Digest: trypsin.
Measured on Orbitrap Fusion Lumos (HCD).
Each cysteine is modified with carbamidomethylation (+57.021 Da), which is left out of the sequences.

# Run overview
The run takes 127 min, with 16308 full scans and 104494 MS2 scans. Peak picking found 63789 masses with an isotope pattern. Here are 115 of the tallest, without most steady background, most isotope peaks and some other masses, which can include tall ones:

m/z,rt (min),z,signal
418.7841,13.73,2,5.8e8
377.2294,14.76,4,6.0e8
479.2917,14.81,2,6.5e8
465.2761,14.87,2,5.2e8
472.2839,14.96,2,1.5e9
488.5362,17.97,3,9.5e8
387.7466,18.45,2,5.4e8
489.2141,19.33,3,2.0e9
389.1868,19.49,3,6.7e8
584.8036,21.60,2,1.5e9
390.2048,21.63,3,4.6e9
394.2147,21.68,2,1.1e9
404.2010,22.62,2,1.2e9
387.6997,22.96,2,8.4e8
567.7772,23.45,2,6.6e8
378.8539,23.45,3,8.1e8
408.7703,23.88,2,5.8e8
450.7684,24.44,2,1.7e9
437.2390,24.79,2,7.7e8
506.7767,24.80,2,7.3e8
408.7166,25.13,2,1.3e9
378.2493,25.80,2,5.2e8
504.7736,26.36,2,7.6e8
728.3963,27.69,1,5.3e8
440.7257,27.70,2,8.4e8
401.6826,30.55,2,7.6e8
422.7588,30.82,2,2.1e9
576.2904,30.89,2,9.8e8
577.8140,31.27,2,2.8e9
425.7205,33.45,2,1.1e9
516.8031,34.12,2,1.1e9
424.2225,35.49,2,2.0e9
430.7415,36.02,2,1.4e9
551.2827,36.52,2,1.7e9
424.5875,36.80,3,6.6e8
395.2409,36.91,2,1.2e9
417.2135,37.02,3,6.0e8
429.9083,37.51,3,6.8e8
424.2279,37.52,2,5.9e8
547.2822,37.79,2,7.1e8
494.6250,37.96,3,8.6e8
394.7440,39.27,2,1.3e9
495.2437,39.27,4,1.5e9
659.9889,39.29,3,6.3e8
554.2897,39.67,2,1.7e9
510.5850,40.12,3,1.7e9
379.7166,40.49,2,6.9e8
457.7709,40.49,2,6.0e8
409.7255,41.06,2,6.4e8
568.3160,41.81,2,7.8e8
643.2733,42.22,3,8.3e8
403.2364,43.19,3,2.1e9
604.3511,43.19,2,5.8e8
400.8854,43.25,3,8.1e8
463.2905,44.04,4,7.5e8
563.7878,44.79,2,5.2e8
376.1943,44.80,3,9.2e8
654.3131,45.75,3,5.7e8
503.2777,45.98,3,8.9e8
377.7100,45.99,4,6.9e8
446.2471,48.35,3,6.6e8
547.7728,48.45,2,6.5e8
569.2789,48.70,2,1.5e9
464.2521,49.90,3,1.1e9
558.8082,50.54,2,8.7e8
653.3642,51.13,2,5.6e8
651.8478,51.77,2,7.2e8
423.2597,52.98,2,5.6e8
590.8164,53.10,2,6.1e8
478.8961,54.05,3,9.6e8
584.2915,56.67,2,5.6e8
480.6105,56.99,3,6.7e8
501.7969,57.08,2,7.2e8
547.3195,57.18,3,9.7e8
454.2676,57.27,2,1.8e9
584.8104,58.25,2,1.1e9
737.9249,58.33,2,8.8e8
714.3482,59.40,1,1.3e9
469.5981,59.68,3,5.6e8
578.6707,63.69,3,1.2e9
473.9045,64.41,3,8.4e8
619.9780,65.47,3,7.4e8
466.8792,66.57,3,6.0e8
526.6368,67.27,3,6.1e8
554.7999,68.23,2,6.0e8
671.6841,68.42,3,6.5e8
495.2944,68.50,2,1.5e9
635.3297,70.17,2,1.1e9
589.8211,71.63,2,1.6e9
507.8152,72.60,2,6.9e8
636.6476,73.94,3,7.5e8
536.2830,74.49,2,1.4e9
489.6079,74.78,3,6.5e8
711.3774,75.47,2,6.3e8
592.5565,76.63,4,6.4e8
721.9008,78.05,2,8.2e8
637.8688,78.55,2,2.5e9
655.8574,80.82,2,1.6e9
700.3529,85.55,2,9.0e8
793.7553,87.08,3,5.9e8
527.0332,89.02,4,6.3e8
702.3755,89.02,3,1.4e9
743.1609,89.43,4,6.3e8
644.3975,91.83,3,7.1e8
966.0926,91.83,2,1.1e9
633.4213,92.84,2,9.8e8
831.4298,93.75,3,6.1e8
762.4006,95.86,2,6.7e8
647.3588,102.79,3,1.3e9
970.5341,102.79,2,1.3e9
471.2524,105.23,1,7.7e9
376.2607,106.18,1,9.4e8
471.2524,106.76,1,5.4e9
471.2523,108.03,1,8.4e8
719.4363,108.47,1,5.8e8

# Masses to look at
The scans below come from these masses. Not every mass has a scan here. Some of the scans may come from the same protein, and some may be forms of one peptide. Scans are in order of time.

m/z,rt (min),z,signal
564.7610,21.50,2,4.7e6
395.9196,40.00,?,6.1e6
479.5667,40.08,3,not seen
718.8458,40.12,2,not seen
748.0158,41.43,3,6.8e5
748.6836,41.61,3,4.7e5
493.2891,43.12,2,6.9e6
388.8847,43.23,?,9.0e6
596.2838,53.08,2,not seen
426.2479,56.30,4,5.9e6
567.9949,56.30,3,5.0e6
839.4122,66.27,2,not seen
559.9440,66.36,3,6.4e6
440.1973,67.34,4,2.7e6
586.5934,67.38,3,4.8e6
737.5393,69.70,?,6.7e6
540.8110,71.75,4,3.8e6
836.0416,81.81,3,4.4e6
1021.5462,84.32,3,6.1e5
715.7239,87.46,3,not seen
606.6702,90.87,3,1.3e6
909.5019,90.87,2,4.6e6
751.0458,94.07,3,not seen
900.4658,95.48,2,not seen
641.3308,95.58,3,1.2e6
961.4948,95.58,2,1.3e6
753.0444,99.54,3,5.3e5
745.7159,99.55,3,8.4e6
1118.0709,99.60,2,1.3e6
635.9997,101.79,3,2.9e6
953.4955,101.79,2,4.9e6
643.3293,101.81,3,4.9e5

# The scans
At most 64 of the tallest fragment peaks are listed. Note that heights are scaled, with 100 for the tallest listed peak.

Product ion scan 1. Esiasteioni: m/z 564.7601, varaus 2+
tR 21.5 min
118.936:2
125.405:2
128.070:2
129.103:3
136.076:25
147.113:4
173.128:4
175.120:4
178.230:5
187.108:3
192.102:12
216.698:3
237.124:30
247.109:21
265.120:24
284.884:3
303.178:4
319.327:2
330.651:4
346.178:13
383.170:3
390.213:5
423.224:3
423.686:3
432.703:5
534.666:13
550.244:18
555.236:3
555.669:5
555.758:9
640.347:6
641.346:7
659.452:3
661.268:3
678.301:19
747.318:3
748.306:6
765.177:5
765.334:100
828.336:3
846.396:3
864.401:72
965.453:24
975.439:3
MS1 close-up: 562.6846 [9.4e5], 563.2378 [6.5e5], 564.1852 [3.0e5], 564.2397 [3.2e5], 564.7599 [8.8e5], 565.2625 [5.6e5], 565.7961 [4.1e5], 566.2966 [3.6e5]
Top hit: YTVSQCSQR, 0.99
Matched peaks:
y6: 765.334
y7: 864.401
a2: 237.124
imm. Y: 136.076
b2: 265.120
y8: 965.453
b2-H2O: 247.109
y5: 678.301
y4: 550.244
b3-H2O: 346.178
p-H2O^2: 555.758
y6-NH3: 748.306
y3: 390.213
y7^2: 432.703
y5-H2O^2: 330.651
y2: 303.178
y1: 175.120
VS internal: 187.108
y5-NH3: 661.268
y6-H2O: 747.318
y6^2: 383.170
y7-H2O: 846.396

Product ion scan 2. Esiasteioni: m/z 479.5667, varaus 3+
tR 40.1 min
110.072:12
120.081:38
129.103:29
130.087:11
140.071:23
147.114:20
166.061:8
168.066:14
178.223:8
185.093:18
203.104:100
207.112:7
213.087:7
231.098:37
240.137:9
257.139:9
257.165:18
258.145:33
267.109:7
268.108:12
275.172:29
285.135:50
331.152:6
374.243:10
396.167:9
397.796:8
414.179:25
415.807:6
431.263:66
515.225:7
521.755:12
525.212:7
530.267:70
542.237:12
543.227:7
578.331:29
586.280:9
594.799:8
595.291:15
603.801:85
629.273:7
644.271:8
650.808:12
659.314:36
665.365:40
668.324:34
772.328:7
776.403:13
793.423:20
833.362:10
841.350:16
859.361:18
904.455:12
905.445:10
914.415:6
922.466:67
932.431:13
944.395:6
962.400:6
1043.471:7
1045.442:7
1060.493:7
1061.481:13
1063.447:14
Top hit: TEFHEQSFGVQK, 0.99
Matched peaks:
a2: 203.104
y10^2: 603.801
y9^2: 530.267
y8: 922.466
y4: 431.263
FH internal: 285.135
y6: 665.365
imm. F: 120.081
b2: 231.098
y11-H2O^2: 659.314
y11^2: 668.324
y2-NH3: 258.145
y5: 578.331
y1-H2O: 129.103
y2: 275.172
EFH internal: 414.179
y7: 793.423
y1: 147.114
b7: 859.361
b7-H2O: 841.350
y10-NH3^2: 595.291
b9: 1063.447
y7-NH3: 776.403
FHEQ internal: 542.237
y8-H2O: 904.455
y9-NH3^2: 521.755
imm. H: 110.072
y1-NH3: 130.087
y3: 374.243
y8-NH3: 905.445
FH-CO internal: 257.139
EFH-H2O internal: 396.167
y10-H2O^2: 594.799
b5: 644.271
b6: 772.328
b2-H2O: 213.087
b4: 515.225
HE internal: 267.109
b9-H2O: 1045.442

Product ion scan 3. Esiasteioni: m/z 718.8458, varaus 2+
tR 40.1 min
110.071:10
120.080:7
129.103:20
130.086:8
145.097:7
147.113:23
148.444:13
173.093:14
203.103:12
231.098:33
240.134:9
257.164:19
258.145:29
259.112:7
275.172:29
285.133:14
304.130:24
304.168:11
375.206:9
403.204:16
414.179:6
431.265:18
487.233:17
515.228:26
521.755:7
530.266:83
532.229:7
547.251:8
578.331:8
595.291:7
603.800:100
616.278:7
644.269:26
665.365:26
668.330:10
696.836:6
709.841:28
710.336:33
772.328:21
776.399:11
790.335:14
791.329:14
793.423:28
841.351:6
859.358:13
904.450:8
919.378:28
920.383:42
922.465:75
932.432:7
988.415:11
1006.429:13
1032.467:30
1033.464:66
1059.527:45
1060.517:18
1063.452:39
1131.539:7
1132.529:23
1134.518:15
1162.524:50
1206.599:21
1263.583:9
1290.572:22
The same neutral mass as scan 2, in a different charge state and at about the same time. Recurring here: scan 2's y2, y4, y5, y6, y7, y8, y9^2 and y10^2.
Top hit: TEFHEQSFGVQK, 0.99
Matched peaks:
y10^2: 603.800
y9^2: 530.266
y8: 922.465
b10: 1162.524
y9: 1059.527
b9: 1063.452
b2: 231.098
p-NH3^2: 710.336
y2: 275.172
y2-NH3: 258.145
p-H2O^2: 709.841
y7: 793.423
y6: 665.365
b5: 644.269
b4: 515.228
y1: 147.113
b11: 1290.572
b6: 772.328
y10: 1206.599
y1-H2O: 129.103
y2-H2O: 257.164
y4: 431.265
a4: 487.233
a10: 1134.518
FH internal: 285.133
b8: 1006.429
b7: 859.358
a2: 203.103
b8-H2O: 988.415
y7-NH3: 776.399
FGV internal: 304.168
imm. H: 110.071
y5: 578.331
y1-NH3: 130.086
y8-H2O: 904.450
y10-NH3^2: 595.291
b9^2: 532.229
y9-NH3^2: 521.755
a5: 616.278
imm. F: 120.080
b7-H2O: 841.351
EFH internal: 414.179

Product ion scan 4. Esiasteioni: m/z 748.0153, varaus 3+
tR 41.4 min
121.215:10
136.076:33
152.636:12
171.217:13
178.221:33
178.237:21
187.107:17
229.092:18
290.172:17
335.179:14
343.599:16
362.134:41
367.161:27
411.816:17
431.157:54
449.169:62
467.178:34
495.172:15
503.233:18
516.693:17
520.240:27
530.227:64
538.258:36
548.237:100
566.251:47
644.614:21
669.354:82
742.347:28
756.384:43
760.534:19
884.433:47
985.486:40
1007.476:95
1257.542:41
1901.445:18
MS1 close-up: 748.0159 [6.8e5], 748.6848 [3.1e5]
Top hit: NNPCGRGDCLITQSPPYHR, 0.90
Matched peaks:
y17^2: 1007.476
y5: 669.354
y7: 884.433
y6: 756.384
b11: 1257.542
y8: 985.486
imm. Y: 136.076
p-NH3^3: 742.347
b2: 229.092
y5^2: 335.179

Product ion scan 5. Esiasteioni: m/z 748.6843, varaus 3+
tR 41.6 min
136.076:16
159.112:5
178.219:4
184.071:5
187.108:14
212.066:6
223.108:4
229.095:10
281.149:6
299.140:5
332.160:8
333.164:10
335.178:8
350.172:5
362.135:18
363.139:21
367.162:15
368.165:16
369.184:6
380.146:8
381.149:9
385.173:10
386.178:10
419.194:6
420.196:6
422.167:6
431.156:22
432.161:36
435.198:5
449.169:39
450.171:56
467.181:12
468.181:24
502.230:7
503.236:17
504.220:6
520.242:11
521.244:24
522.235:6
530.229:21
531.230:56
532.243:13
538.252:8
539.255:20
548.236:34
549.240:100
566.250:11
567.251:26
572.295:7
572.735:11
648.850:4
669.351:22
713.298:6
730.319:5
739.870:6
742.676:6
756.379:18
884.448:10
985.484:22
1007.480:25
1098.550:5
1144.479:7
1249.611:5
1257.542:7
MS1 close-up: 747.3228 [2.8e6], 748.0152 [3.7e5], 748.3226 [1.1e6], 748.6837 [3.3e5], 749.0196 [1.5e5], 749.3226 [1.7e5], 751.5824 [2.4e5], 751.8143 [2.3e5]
Top hit: NNPCGRGDCLITQSPPYHR at M+2, 0.90
Matched peaks:
y17^2: 1007.480
y5: 669.351
y8: 985.484
y6: 756.379
imm. Y: 136.076
b10^2: 572.735
y7: 884.448
b2: 229.095
y5^2: 335.178
b10: 1144.479
b11: 1257.542
y4: 572.295
b2-NH3: 212.066
y9: 1098.550

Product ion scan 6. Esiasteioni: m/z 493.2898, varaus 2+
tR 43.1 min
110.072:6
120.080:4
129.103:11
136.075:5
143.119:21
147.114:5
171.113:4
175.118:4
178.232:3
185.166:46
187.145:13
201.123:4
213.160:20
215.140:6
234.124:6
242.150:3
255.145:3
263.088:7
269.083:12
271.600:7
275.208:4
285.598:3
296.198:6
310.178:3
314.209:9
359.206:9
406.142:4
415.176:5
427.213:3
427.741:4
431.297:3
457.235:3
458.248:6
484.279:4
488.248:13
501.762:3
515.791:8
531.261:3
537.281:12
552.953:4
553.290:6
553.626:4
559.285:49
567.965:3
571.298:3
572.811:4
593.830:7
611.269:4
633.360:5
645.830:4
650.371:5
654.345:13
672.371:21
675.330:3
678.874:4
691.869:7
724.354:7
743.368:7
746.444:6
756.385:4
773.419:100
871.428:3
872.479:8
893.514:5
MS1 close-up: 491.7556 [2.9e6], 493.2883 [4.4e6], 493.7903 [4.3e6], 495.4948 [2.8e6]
Top hit: LVTLAESPR, 0.99
Matched peaks:
y7: 773.419
y5: 559.285
a2: 185.166
y6: 672.371
b2: 213.160
y4: 488.248
TL-CO internal: 187.145
y3: 359.206
b3: 314.209
y8: 872.479
TL internal: 215.140
b3-H2O: 296.198
y1: 175.118
y7-NH3: 756.385
VT internal: 201.123
y8-H2O^2: 427.741
p-H2O^2: 484.279
y2-NH3: 255.145

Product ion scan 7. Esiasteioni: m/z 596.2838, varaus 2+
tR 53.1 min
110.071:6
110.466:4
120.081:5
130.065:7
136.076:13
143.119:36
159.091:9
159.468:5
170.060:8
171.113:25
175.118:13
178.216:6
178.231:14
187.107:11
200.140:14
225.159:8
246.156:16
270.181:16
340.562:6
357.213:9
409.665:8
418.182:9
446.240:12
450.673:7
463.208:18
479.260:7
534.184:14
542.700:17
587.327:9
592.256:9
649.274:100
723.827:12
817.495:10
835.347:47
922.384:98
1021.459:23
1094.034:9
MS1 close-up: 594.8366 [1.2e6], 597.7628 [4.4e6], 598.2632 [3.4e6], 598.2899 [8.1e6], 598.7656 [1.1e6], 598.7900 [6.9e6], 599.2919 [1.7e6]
Top hit: GIVSWGEGCAR, 0.99
Matched peaks:
y6: 649.274
y8: 922.384
y7: 835.347
a2: 143.119
b2: 171.113
y9: 1021.459
y4: 463.208
b3: 270.181
y2: 246.156
y1: 175.118
VS internal: 187.107
y7^2: 418.182
imm. W: 159.091
y5: 592.256
b4: 357.213
y7-NH3^2: 409.665

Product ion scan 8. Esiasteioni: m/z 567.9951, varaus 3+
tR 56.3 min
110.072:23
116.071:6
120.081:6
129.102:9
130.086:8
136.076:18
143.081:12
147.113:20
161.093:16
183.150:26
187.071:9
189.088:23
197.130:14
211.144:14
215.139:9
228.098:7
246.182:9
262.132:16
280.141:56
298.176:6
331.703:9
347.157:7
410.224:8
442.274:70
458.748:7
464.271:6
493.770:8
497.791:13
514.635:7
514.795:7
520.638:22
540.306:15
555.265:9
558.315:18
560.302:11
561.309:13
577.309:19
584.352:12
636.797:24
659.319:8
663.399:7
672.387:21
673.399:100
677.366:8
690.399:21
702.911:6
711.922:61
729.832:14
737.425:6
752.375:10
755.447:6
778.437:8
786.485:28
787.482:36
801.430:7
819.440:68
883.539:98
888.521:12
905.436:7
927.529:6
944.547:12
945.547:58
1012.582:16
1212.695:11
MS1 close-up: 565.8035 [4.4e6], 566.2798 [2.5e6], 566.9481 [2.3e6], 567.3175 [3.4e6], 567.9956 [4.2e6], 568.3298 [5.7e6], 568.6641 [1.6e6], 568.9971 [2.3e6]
Top hit: AAHPLSIEPIGVRVDK, 0.99
Matched peaks:
y6: 673.399
y8: 883.539
y8^2: 442.274
b8: 819.440
y13^2: 711.922
b3: 280.141
y7: 786.485
PL-CO internal: 183.150
imm. H: 110.072
y14^3: 520.638
b7: 690.399
b7-H2O: 672.387
y1: 147.113
b6: 577.309
y9: 1012.582
b3-H2O: 262.132
PLSIE internal: 540.306
PL internal: 211.144
y9-H2O^2: 497.791
b2: 143.081
y11: 1212.695
y1-H2O: 129.102
b15^2: 778.437
y1-NH3: 130.086
b8^2: 410.224
b9^2: 458.748
y12^2: 663.399
b8-H2O: 801.430
y13-H2O^2: 702.911
PLS internal: 298.176

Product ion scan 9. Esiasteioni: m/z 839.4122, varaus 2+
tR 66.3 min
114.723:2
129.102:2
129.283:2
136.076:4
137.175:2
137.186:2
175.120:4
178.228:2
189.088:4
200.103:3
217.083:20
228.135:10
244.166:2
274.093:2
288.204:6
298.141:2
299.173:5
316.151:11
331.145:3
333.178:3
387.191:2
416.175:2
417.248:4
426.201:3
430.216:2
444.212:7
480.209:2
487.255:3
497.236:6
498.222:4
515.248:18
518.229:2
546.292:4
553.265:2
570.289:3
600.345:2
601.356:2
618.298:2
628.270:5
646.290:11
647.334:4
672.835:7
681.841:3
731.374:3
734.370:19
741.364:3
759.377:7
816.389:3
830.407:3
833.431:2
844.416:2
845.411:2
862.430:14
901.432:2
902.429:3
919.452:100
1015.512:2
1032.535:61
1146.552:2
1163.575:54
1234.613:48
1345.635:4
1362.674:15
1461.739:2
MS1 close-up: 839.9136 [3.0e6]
Top hit: SEVQAMLGQSTEELR, 0.99
Matched peaks:
y8: 919.452
y9: 1032.535
y10: 1163.575
y11: 1234.613
b2: 217.083
y6: 734.370
b5: 515.248
y12: 1362.674
y7: 862.430
b3: 316.151
b6: 646.290
VQ internal: 228.135
b7: 759.377
b4: 444.212
y12-H2O^2: 672.835
b5-H2O: 497.236
y2: 288.204
VQA internal: 299.173
y3: 417.248
b5-NH3: 498.222
y12-NH3: 1345.635
y1: 175.120
a2: 189.088
y4: 546.292
y5: 647.334
y8-NH3: 902.429
y13^2: 731.374
b7-H2O: 741.364
QA internal: 200.103
p-H2O^2: 830.407
y12^2: 681.841
QAM internal: 331.145
b8: 816.389
a5: 487.255
b4-H2O: 426.201
y13: 1461.739
y7-NH3: 845.411
b3-H2O: 298.141
y10-NH3: 1146.552
a6: 618.298
y9-NH3: 1015.512
VQAM internal: 430.216
y7-H2O: 844.416

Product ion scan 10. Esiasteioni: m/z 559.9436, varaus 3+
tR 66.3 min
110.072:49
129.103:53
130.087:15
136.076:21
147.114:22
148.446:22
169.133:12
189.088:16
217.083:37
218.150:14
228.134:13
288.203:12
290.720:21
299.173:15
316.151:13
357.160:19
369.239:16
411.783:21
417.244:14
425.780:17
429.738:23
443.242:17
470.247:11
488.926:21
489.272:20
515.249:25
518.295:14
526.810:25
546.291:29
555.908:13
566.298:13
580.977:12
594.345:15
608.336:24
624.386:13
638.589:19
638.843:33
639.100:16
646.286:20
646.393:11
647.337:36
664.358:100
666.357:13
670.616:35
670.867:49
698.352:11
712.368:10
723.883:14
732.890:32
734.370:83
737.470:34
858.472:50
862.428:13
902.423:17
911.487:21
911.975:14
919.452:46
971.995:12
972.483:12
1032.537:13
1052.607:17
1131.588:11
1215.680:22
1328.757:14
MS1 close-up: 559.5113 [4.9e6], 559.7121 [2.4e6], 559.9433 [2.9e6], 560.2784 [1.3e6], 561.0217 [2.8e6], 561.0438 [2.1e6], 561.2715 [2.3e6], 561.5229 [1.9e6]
The same neutral mass as scan 9, at another charge and at about the same time. Shared peaks include that scan's y2, y3, y4, y5, y6, y7, y8 and y9.
Top hit: SEVQAMLGQSTEELR, 0.99
Matched peaks:
y6: 734.370
y8: 919.452
b2: 217.083
y5: 647.337
y4: 546.291
b5: 515.249
b6: 646.286
y8-NH3: 902.423
a2: 189.088
VQA internal: 299.173
y3: 417.244
y7: 862.428
y9: 1032.537
b3: 316.151
y2: 288.203
Likely also present: LKRPIELSDYIHPVCLPDKQTAAK, 5+, precursor 559.31. Ions: y1 147.114, y2 218.150, y5 518.295, y6 646.393, b6 737.470, y8 858.472, b9 1052.607, y10 1131.588, b10 1215.680, b11 1328.757

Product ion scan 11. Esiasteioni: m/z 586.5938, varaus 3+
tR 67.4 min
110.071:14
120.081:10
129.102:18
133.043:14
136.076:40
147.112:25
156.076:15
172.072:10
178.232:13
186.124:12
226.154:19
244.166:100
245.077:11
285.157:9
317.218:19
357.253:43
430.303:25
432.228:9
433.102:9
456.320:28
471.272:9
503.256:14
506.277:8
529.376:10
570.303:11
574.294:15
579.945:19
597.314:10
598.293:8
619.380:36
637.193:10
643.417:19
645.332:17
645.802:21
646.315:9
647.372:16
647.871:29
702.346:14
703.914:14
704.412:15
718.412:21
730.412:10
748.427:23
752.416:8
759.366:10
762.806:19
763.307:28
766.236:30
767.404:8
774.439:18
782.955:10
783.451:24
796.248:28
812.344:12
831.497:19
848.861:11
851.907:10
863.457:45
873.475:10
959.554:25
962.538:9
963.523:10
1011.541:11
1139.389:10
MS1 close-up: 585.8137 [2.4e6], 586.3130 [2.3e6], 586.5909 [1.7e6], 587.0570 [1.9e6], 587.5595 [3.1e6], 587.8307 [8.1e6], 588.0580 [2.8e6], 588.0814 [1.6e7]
Top hit: IEHSFEVDEYVLPK with an iron(III) ion in place of three protons (+52.911 Da) (unlocalised), 0.90
Matched peaks:
y2: 244.166
y7: 863.457
y3: 357.253
imm. Y: 136.076
y5: 619.380
y4: 456.320
b6: 796.248
y1: 147.112
y6: 748.427
y2-H2O: 226.154
y1-H2O: 129.102
imm. H: 110.071
y6-H2O: 730.412
imm. F: 120.081
b9: 1139.389
y7^2: 432.228
b3: 433.102
y8: 962.538

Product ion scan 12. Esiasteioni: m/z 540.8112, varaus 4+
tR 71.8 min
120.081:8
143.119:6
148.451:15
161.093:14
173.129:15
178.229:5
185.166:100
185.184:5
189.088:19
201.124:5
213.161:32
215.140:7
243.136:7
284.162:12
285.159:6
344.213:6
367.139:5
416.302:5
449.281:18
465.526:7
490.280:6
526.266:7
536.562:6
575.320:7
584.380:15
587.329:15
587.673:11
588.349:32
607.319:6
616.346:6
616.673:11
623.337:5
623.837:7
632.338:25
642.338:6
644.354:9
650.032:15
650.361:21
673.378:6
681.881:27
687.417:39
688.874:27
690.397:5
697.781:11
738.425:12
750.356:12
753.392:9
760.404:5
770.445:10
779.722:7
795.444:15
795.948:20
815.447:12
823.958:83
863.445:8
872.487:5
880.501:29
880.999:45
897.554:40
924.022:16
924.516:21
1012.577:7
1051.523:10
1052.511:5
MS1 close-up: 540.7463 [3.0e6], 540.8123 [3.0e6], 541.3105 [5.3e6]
Top hit: LVTSIGNIVNHDPIVGDRLK, 0.99
Matched peaks:
a2: 185.166
y15^2: 823.958
y16^2 iso1: 880.999
b9: 897.554
y6: 687.417
b2: 213.161
y5: 588.349
y16^2: 880.501
y12^2: 681.881
b12^2: 632.338
y17^2 iso1: 924.516
y18^3 iso1: 650.361
y14^2 iso1: 795.948
TS internal: 189.088
y8^2: 449.281
y17^2: 924.022
y16^3: 587.329
VT-CO internal: 173.129
y14^2: 795.444
y18^3: 650.032
TS-CO internal: 161.093
b16^2: 815.447
y13^2: 738.425
y9: 1012.577
y10^2: 575.320
b12-NH3^2: 623.837
p-NH3^4: 536.562
y12-NH3^2: 673.378
y6^2: 344.213
y17^3: 616.346
IGN internal: 285.159
y3: 416.302
VT internal: 201.124
b12-H2O^2: 623.337
NHD internal: 367.139

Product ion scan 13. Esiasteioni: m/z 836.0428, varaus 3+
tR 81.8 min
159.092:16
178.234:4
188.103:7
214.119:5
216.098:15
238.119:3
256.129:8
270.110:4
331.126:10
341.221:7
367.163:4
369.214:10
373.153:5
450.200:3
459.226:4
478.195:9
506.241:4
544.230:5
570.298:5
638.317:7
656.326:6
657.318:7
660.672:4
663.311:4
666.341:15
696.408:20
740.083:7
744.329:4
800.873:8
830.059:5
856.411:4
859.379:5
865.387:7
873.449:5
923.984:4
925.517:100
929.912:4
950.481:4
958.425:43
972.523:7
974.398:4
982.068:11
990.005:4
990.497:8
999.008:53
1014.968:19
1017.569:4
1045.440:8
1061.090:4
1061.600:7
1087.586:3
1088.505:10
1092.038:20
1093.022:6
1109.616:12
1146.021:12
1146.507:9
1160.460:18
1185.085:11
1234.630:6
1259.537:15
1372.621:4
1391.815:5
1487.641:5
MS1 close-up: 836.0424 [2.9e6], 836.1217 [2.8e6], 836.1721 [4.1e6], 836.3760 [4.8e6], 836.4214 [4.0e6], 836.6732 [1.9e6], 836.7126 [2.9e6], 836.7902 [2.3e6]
Top hit: NTDFLGEELDIVDADSHEACQK, 0.99
Matched peaks:
y17^2: 958.425
y18^2: 1014.968
y10: 1160.460
b2: 216.098
y11: 1259.537
y20^2: 1146.021
y19^2: 1088.505
b3: 331.126
b4: 478.195
y14^2: 800.873
y9: 1045.440
y15^2: 865.387
a2: 188.103
y13: 1487.641
y7: 859.379
y16^2: 929.912
y8: 974.398
y13^2: 744.329
y12: 1372.621
y4: 506.241
a4: 450.200
Likely also present: VNYQTGPIVWGEPGTNGQHAFYQLIHQGTK, 4+, precursor 835.92. Ions: b2 214.119, y5 570.298, b6 663.311, b8 873.449, b9 972.523

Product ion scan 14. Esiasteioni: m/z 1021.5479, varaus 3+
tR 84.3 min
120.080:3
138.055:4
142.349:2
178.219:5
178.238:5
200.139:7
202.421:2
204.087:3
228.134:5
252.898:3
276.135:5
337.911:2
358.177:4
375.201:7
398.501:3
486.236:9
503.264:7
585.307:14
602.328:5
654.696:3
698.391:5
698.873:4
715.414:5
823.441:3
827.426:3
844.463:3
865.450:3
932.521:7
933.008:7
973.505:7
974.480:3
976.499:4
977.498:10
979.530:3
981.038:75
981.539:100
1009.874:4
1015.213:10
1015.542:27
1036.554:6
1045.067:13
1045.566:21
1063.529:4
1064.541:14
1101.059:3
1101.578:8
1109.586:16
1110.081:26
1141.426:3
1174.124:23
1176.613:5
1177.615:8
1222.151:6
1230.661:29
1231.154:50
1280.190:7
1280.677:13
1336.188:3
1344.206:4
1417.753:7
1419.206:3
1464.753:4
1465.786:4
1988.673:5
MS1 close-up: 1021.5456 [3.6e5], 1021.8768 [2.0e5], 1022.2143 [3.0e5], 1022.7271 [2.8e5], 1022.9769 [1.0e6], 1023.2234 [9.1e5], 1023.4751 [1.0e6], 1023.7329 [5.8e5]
Top hit: QVFQVLEEQPPGTLVGTIQTRPGFTYR at M+1, 0.90
Matched peaks:
y18^2 iso1: 981.539
y18^2: 981.038
y22^2 iso1: 1231.154
y22^2: 1230.661
p-NH3^3: 1015.542
y20^2 iso1: 1110.081
y21^2: 1174.124
y19^2 iso1: 1045.566
y20^2: 1109.586
b5-NH3: 585.307
y19^2: 1045.067
p-H2O^3: 1015.213
b4-NH3: 486.236
b9: 1101.578
b4: 503.264
b8: 973.505
b3: 375.201
a2: 200.139
y23^2: 1280.190
y25^2: 1417.753
y17^2: 932.521
y19-NH3^2: 1036.554
y22-NH3^2: 1222.151
b6-NH3: 698.391
b5: 602.328
FQ internal: 276.135
b2: 228.134
b6: 715.414
y24^2: 1344.206
b3-NH3: 358.177
y12^2: 698.873
y20-NH3^2: 1101.059
b7: 844.463
b7-NH3: 827.426
y8-H2O: 979.530
imm. F: 120.080

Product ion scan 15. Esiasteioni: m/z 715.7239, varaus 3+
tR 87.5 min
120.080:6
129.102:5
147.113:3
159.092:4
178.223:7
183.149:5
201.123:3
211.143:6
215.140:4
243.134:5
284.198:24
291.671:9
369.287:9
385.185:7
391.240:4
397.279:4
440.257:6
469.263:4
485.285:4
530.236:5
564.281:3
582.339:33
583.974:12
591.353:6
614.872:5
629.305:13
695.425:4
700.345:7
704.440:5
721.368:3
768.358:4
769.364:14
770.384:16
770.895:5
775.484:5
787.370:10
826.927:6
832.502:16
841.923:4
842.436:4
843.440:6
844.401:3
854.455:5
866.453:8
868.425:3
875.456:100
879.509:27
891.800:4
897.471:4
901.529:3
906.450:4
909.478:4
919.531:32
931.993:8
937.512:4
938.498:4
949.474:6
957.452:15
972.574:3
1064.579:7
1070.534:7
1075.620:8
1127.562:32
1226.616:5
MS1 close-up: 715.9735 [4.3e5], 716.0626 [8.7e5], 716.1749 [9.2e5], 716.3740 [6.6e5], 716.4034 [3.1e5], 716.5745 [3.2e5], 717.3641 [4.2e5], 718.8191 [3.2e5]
Top hit: KGEPISTEDLGVSGALTVLMK, 0.99
Matched peaks:
y9: 919.531
b11: 1127.562
y8: 832.502
b9: 957.452
y11: 1075.620
b10: 1070.534
y5: 591.353
y6: 704.440
b12: 1226.616
y7: 775.484
y1-H2O: 129.102
b8: 842.436
y3: 391.240
b15^2: 721.368
y1: 147.113
b11^2: 564.281
y9-H2O: 901.529
Likely also present: HTFSGVASVESSSGEAFHVGKTPIVGQPSIPGGPVR, 5+, precursor 715.97. Ions: y5 485.285, b5 530.236, y6 582.339, b6 629.305, y7 695.425, b7 700.345, y9 879.509

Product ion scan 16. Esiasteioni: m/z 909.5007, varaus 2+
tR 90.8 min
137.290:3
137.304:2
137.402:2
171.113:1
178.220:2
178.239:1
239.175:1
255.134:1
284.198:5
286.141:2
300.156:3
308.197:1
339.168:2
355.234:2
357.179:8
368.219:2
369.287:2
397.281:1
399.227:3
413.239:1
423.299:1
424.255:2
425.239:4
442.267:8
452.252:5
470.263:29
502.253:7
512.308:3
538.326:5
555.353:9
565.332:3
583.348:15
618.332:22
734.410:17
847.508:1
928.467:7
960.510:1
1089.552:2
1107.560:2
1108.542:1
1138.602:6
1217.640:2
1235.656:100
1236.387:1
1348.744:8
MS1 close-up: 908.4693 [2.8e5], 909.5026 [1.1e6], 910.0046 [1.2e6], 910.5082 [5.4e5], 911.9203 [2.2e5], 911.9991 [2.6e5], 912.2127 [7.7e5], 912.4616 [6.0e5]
Top hit: ADIGLLPPLPTLDPEEK, 0.90
Matched peaks:
y11: 1235.656
b5: 470.263
y11^2: 618.332
b6: 583.348
a6: 555.353
a5: 442.267
b4: 357.179
y12: 1348.744
y8: 928.467
y4: 502.253
y10: 1138.602
IGL internal: 284.198
b5-H2O: 452.252
DIGL internal: 399.227
b3: 300.156
b6-H2O: 565.332
y11-H2O: 1217.640
DIG internal: 286.141
b4-H2O: 339.168
LPP internal: 308.197
IGLL internal: 397.281
IG internal: 171.113

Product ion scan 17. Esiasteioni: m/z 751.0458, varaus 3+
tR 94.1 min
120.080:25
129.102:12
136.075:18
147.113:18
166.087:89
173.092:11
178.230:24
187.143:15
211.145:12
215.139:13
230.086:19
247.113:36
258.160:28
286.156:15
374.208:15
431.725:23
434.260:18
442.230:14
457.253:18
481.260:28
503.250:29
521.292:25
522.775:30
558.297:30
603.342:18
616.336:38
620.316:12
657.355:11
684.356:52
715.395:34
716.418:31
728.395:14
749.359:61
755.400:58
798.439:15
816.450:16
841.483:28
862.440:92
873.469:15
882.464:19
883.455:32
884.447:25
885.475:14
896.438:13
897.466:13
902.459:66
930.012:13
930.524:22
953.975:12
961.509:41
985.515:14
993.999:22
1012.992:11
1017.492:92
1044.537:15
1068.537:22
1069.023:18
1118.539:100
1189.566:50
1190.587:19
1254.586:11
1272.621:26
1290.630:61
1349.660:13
Top hit: VM[Oxidation]PLYELVTATDFAYSSTVK, 0.99
Matched peaks:
y10: 1118.539
b7: 862.440
y9: 1017.492
y8: 902.459
y12: 1290.630
b6: 749.359
y7: 755.400
y6: 684.356
y11: 1189.566
b8: 961.509
PLYEL internal: 616.336
b2: 247.113
PLYE internal: 503.250
y12-H2O: 1272.621
y5: 521.292
imm. F: 120.080
y8-H2O: 884.447
y18-H2O^2: 993.999
b4: 457.253
imm. Y: 136.075
y1: 147.113
y4: 434.260
b7-CH4SO: 798.439
PLY internal: 374.208
b9-H2O: 1044.537
b12: 1349.660
b5: 620.316
PL internal: 211.145
y1-H2O: 129.102
TA internal: 173.092

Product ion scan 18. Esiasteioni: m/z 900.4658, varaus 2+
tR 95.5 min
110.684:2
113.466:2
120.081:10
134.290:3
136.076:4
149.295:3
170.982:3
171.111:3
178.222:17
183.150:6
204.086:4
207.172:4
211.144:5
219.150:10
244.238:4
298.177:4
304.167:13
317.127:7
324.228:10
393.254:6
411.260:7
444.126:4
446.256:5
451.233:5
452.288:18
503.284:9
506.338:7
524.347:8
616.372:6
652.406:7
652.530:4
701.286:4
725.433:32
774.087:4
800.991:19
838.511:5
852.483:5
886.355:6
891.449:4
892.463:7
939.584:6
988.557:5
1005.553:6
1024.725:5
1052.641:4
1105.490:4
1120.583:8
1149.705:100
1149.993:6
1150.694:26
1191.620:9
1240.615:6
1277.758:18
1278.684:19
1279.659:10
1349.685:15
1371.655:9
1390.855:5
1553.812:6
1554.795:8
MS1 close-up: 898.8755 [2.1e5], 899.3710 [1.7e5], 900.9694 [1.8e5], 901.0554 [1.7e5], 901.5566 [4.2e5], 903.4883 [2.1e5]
Top hit: VFGFASADLFEIGLEGK, 0.99
Matched peaks:
y13: 1349.685
b3: 304.167
b12-H2O: 1279.659
a2: 219.150
imm. F: 120.081
y11: 1191.620
y5: 503.284
y10: 1120.583
y8: 892.463
y6: 616.372
y15: 1553.812
y9: 1005.553
y4: 446.256
b4: 451.233
p-H2O^2: 891.449
Likely also present: SLPLLQPLTLPPGLSVR, 2+, precursor 901.05. Ions: b3 298.177, b4 411.260, y8 838.511, y10 1052.641, y12 1277.758

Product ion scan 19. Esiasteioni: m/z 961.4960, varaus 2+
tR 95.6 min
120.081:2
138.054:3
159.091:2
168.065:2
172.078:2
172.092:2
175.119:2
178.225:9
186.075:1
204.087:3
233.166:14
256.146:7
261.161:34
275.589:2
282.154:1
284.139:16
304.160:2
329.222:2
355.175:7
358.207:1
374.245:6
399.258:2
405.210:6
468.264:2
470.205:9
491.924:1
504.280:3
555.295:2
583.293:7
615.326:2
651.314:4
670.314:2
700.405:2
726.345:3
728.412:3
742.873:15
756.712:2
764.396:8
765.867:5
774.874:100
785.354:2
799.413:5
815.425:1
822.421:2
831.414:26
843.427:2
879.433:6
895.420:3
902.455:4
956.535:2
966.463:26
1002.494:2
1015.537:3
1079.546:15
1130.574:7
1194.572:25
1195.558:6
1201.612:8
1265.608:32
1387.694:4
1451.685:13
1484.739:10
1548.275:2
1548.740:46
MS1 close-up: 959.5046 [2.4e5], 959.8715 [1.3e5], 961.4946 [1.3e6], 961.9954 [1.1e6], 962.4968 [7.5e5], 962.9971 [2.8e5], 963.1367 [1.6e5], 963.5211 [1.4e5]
Top hit: IFLPWADLSDLM[Oxidation]VTER, 0.99
Matched peaks:
y13^2: 774.874
y13: 1548.740
b2: 261.161
y11: 1265.608
y14^2: 831.414
y8: 966.463
y10: 1194.572
PW internal: 284.139
y13-CH4SO^2: 742.873
y9: 1079.546
a2: 233.166
y12: 1451.685
y13-CH4SO: 1484.739
PWAD internal: 470.205
y6: 764.396
y11-CH4SO: 1201.612
PWADL internal: 583.293
y10-CH4SO: 1130.574
PW-CO internal: 256.146
PWA internal: 355.175
y7: 879.433
b3: 374.245
y3: 405.210
y14-CH4SO^2: 799.413
y13-H2O^2: 765.867
y5: 651.314
y8-CH4SO: 902.455
y12-CH4SO: 1387.694
y4: 504.280
b6: 728.412
y12^2: 726.345
y1: 175.119
y2: 304.160
LPWA internal: 468.264
y6-CH4SO: 700.405
b8: 956.535
imm. W: 159.091
imm. F: 120.081
y14-H2O^2: 822.421
y7-CH4SO: 815.425

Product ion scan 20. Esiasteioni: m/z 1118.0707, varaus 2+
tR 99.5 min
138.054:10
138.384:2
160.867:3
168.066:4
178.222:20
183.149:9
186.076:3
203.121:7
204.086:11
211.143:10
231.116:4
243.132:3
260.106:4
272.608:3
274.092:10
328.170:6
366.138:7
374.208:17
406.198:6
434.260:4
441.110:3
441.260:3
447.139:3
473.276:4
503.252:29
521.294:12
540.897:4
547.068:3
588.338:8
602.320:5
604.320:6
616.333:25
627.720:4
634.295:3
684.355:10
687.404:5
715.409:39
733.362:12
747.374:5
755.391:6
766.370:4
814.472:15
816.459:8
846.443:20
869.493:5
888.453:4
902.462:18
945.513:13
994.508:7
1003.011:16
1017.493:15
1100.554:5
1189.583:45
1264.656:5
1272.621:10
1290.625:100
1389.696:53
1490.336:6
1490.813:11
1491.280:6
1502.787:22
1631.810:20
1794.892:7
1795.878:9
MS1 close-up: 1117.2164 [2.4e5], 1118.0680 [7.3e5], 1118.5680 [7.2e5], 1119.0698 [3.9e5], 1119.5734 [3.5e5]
Relative to scan 17, the neutral mass is about 15.99 Da lighter. The peaks in common include scan 17's y4, y5, y6, y7, y8, y9, y11 and y12. Shifted by that mass: that scan's b4 to 441.260, b5 to 604.320, b6 to 733.362, b7 to 846.443, b8 to 945.513.
Top hit: VMPLYELVTATDFAYSSTVK, 0.99
Matched peaks:
y12: 1290.625
y13: 1389.696
y11: 1189.583
PLYELV internal: 715.409
PLYE internal: 503.252
PLYEL internal: 616.333
y14: 1502.787
y15: 1631.810
b7: 846.443
y8: 902.462
PLY internal: 374.208
y18^2: 1003.011
y9: 1017.493
b8: 945.513
y5: 521.294
b6: 733.362
PL internal: 211.143
y6: 684.355
y12-H2O: 1272.621
PL-CO internal: 183.149
y18-NH3^2: 994.508
y16: 1794.892
a2: 203.121
b3: 328.170
b5: 604.320
LYE internal: 406.198
y7: 755.391
b2: 231.116
y4: 434.260
b4: 441.260
EL internal: 243.132

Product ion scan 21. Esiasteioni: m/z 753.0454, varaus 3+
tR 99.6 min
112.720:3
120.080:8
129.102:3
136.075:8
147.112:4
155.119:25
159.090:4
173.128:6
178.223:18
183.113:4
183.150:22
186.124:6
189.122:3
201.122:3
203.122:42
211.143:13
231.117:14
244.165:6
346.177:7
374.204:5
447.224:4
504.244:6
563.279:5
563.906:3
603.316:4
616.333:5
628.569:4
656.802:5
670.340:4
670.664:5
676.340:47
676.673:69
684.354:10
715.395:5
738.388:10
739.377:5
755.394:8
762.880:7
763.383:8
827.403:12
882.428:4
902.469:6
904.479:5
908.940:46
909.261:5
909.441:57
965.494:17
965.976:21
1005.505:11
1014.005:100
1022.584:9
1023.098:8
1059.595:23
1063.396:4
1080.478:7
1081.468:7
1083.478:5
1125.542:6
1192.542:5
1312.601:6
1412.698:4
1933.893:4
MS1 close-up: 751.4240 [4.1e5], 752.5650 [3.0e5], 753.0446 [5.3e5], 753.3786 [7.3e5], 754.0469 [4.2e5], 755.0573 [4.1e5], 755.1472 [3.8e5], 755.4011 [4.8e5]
Against scan 20, the neutral mass is about 21.99 Da heavier. The peaks in common include scan 20's b2, y6, y7 and y8. Shifted by that mass, divided by the ion's charge: scan 20's y12 to 1312.601, y18^2 to 1014.005.
Top hit: VMPLYELVTATDFAYSSTVK, carrying a sodium ion in place of a proton (+21.982 Da) at an undetermined site, 0.90
Matched peaks:
y18^2: 1014.005
y18^3 iso1: 676.673
y16^2 iso1: 909.441
y18^3: 676.340
y16^2: 908.940
a2: 203.122
y17^2: 965.494
b2: 231.117
y15^2: 827.403
y18-NH3^2: 1005.505
y6: 684.354
y14^2 iso1: 763.383
y7: 755.394
imm. Y: 136.075
imm. F: 120.080
y14^2: 762.880
y12: 1312.601
y8: 902.469
y12^2: 656.802
PLYEL internal: 616.333
y1: 147.112
y1-H2O: 129.102

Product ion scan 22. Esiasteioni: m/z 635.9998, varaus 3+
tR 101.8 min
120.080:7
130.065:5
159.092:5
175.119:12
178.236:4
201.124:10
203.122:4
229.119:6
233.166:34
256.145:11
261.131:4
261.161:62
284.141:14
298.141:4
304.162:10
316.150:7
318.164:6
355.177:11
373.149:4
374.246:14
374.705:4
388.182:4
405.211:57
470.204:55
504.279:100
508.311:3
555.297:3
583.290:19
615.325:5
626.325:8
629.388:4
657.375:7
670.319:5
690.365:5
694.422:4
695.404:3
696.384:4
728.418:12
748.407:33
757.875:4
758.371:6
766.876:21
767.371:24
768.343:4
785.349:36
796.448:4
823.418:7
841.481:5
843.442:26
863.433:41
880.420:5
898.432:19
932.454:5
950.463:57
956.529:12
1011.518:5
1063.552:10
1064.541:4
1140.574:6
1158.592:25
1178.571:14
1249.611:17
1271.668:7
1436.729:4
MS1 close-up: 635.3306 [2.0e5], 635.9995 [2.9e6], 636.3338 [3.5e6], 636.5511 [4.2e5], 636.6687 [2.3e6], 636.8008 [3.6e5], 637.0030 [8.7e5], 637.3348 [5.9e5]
Against scan 19, the neutral mass is about 16.00 Da lighter. The peaks in common include scan 19's b2, b3, b6, b8, y1, y2, y3 and y4. Moved by the same mass: that scan's y6 to 748.407, y7 to 863.433, y8 to 950.463, y9 to 1063.552, y10 to 1178.571.
Top hit: IFLPWADLSDLMVTER, 0.99
Matched peaks:
y4: 504.279
b2: 261.161
y3: 405.211
y8: 950.463
PWAD internal: 470.204
y7: 863.433
a2: 233.166
y6: 748.407
b7: 843.442
b10: 1158.592
y13^2 iso1: 767.371
y13^2: 766.876
PWADL internal: 583.290
y11: 1249.611
PW internal: 284.141
y10: 1178.571
b3: 374.246
y1: 175.119
b8: 956.529
b6: 728.418
PWA internal: 355.177
PW-CO internal: 256.145
y9: 1063.552
LS internal: 201.124
y2: 304.162
DLS internal: 316.150
b11: 1271.668
y14^2: 823.418
b5: 657.375
imm. F: 120.080
y13-NH3^2: 758.371
y5^2: 318.164
b10-H2O: 1140.574
DL internal: 229.119
y8-H2O: 932.454
PWADLS internal: 670.319
imm. W: 159.092
y13-H2O^2: 757.875
y6^2: 374.705
DLS-H2O internal: 298.141
WAD internal: 373.149
y3-NH3: 388.182

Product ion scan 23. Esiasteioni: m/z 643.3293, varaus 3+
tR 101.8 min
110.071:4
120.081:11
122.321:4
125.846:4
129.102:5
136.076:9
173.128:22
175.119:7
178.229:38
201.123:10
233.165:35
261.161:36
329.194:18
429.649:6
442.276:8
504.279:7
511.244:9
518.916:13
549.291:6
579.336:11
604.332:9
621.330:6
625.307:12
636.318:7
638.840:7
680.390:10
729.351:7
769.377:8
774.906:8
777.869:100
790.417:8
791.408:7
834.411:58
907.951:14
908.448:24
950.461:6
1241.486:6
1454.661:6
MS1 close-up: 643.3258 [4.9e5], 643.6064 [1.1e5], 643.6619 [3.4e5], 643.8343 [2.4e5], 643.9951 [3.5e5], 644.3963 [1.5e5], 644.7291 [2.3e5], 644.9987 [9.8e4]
Top hit: IFLPWADLSDLMVTER with a sodium ion in place of a proton (+21.982 Da) (unlocalised), 0.40 / another sequence or form, 0.60
Matched peaks:
y13^2: 777.869
y14^2: 834.411
b2: 261.161
a2: 233.165
y15^2 iso1: 908.448
LS-CO internal: 173.128
y15^2: 907.951
y13^3: 518.916
imm. F: 120.081
LS internal: 201.123
y4: 504.279
y1: 175.119
y8: 950.461

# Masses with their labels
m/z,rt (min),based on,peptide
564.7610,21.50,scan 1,YTVSQCSQR
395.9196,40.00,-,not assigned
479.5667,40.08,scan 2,TEFHEQSFGVQK
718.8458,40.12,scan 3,TEFHEQSFGVQK
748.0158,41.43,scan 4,NNPCGRGDCLITQSPPYHR
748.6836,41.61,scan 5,NNPCGRGDCLITQSPPYHR at M+2
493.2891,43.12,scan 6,LVTLAESPR
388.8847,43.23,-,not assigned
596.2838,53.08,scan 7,GIVSWGEGCAR
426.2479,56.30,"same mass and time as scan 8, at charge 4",AAHPLSIEPIGVRVDK
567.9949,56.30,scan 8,AAHPLSIEPIGVRVDK
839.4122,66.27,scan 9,SEVQAMLGQSTEELR
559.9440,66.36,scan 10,SEVQAMLGQSTEELR
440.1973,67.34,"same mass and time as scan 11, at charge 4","IEHSFEVDEYVLPK and an iron(III) ion in place of three protons (+52.911 Da), position not fixed by the fragments"
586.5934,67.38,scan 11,IEHSFEVDEYVLPK + an iron(III) ion in place of three protons (+52.911 Da) (site open)
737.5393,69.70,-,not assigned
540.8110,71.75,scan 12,LVTSIGNIVNHDPIVGDRLK
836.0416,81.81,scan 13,NTDFLGEELDIVDADSHEACQK
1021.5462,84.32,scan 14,QVFQVLEEQPPGTLVGTIQTRPGFTYR at M+1
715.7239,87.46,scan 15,KGEPISTEDLGVSGALTVLMK
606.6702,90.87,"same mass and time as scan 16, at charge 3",ADIGLLPPLPTLDPEEK
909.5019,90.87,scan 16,ADIGLLPPLPTLDPEEK
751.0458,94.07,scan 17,VM[Oxidation]PLYELVTATDFAYSSTVK
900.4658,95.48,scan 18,VFGFASADLFEIGLEGK
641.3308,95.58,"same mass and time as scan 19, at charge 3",IFLPWADLSDLM[Oxidation]VTER
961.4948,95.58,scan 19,IFLPWADLSDLM[Oxidation]VTER
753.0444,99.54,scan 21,VMPLYELVTATDFAYSSTVK with a sodium ion in place of a proton (+21.982 Da); the site is not settled
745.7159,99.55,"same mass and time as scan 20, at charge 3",VMPLYELVTATDFAYSSTVK
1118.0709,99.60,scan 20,VMPLYELVTATDFAYSSTVK
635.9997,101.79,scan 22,IFLPWADLSDLMVTER
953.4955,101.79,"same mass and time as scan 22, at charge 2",IFLPWADLSDLMVTER
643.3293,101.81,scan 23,"IFLPWADLSDLMVTER, carrying a sodium ion in place of a proton (+21.982 Da) at an undetermined site (only a guess)"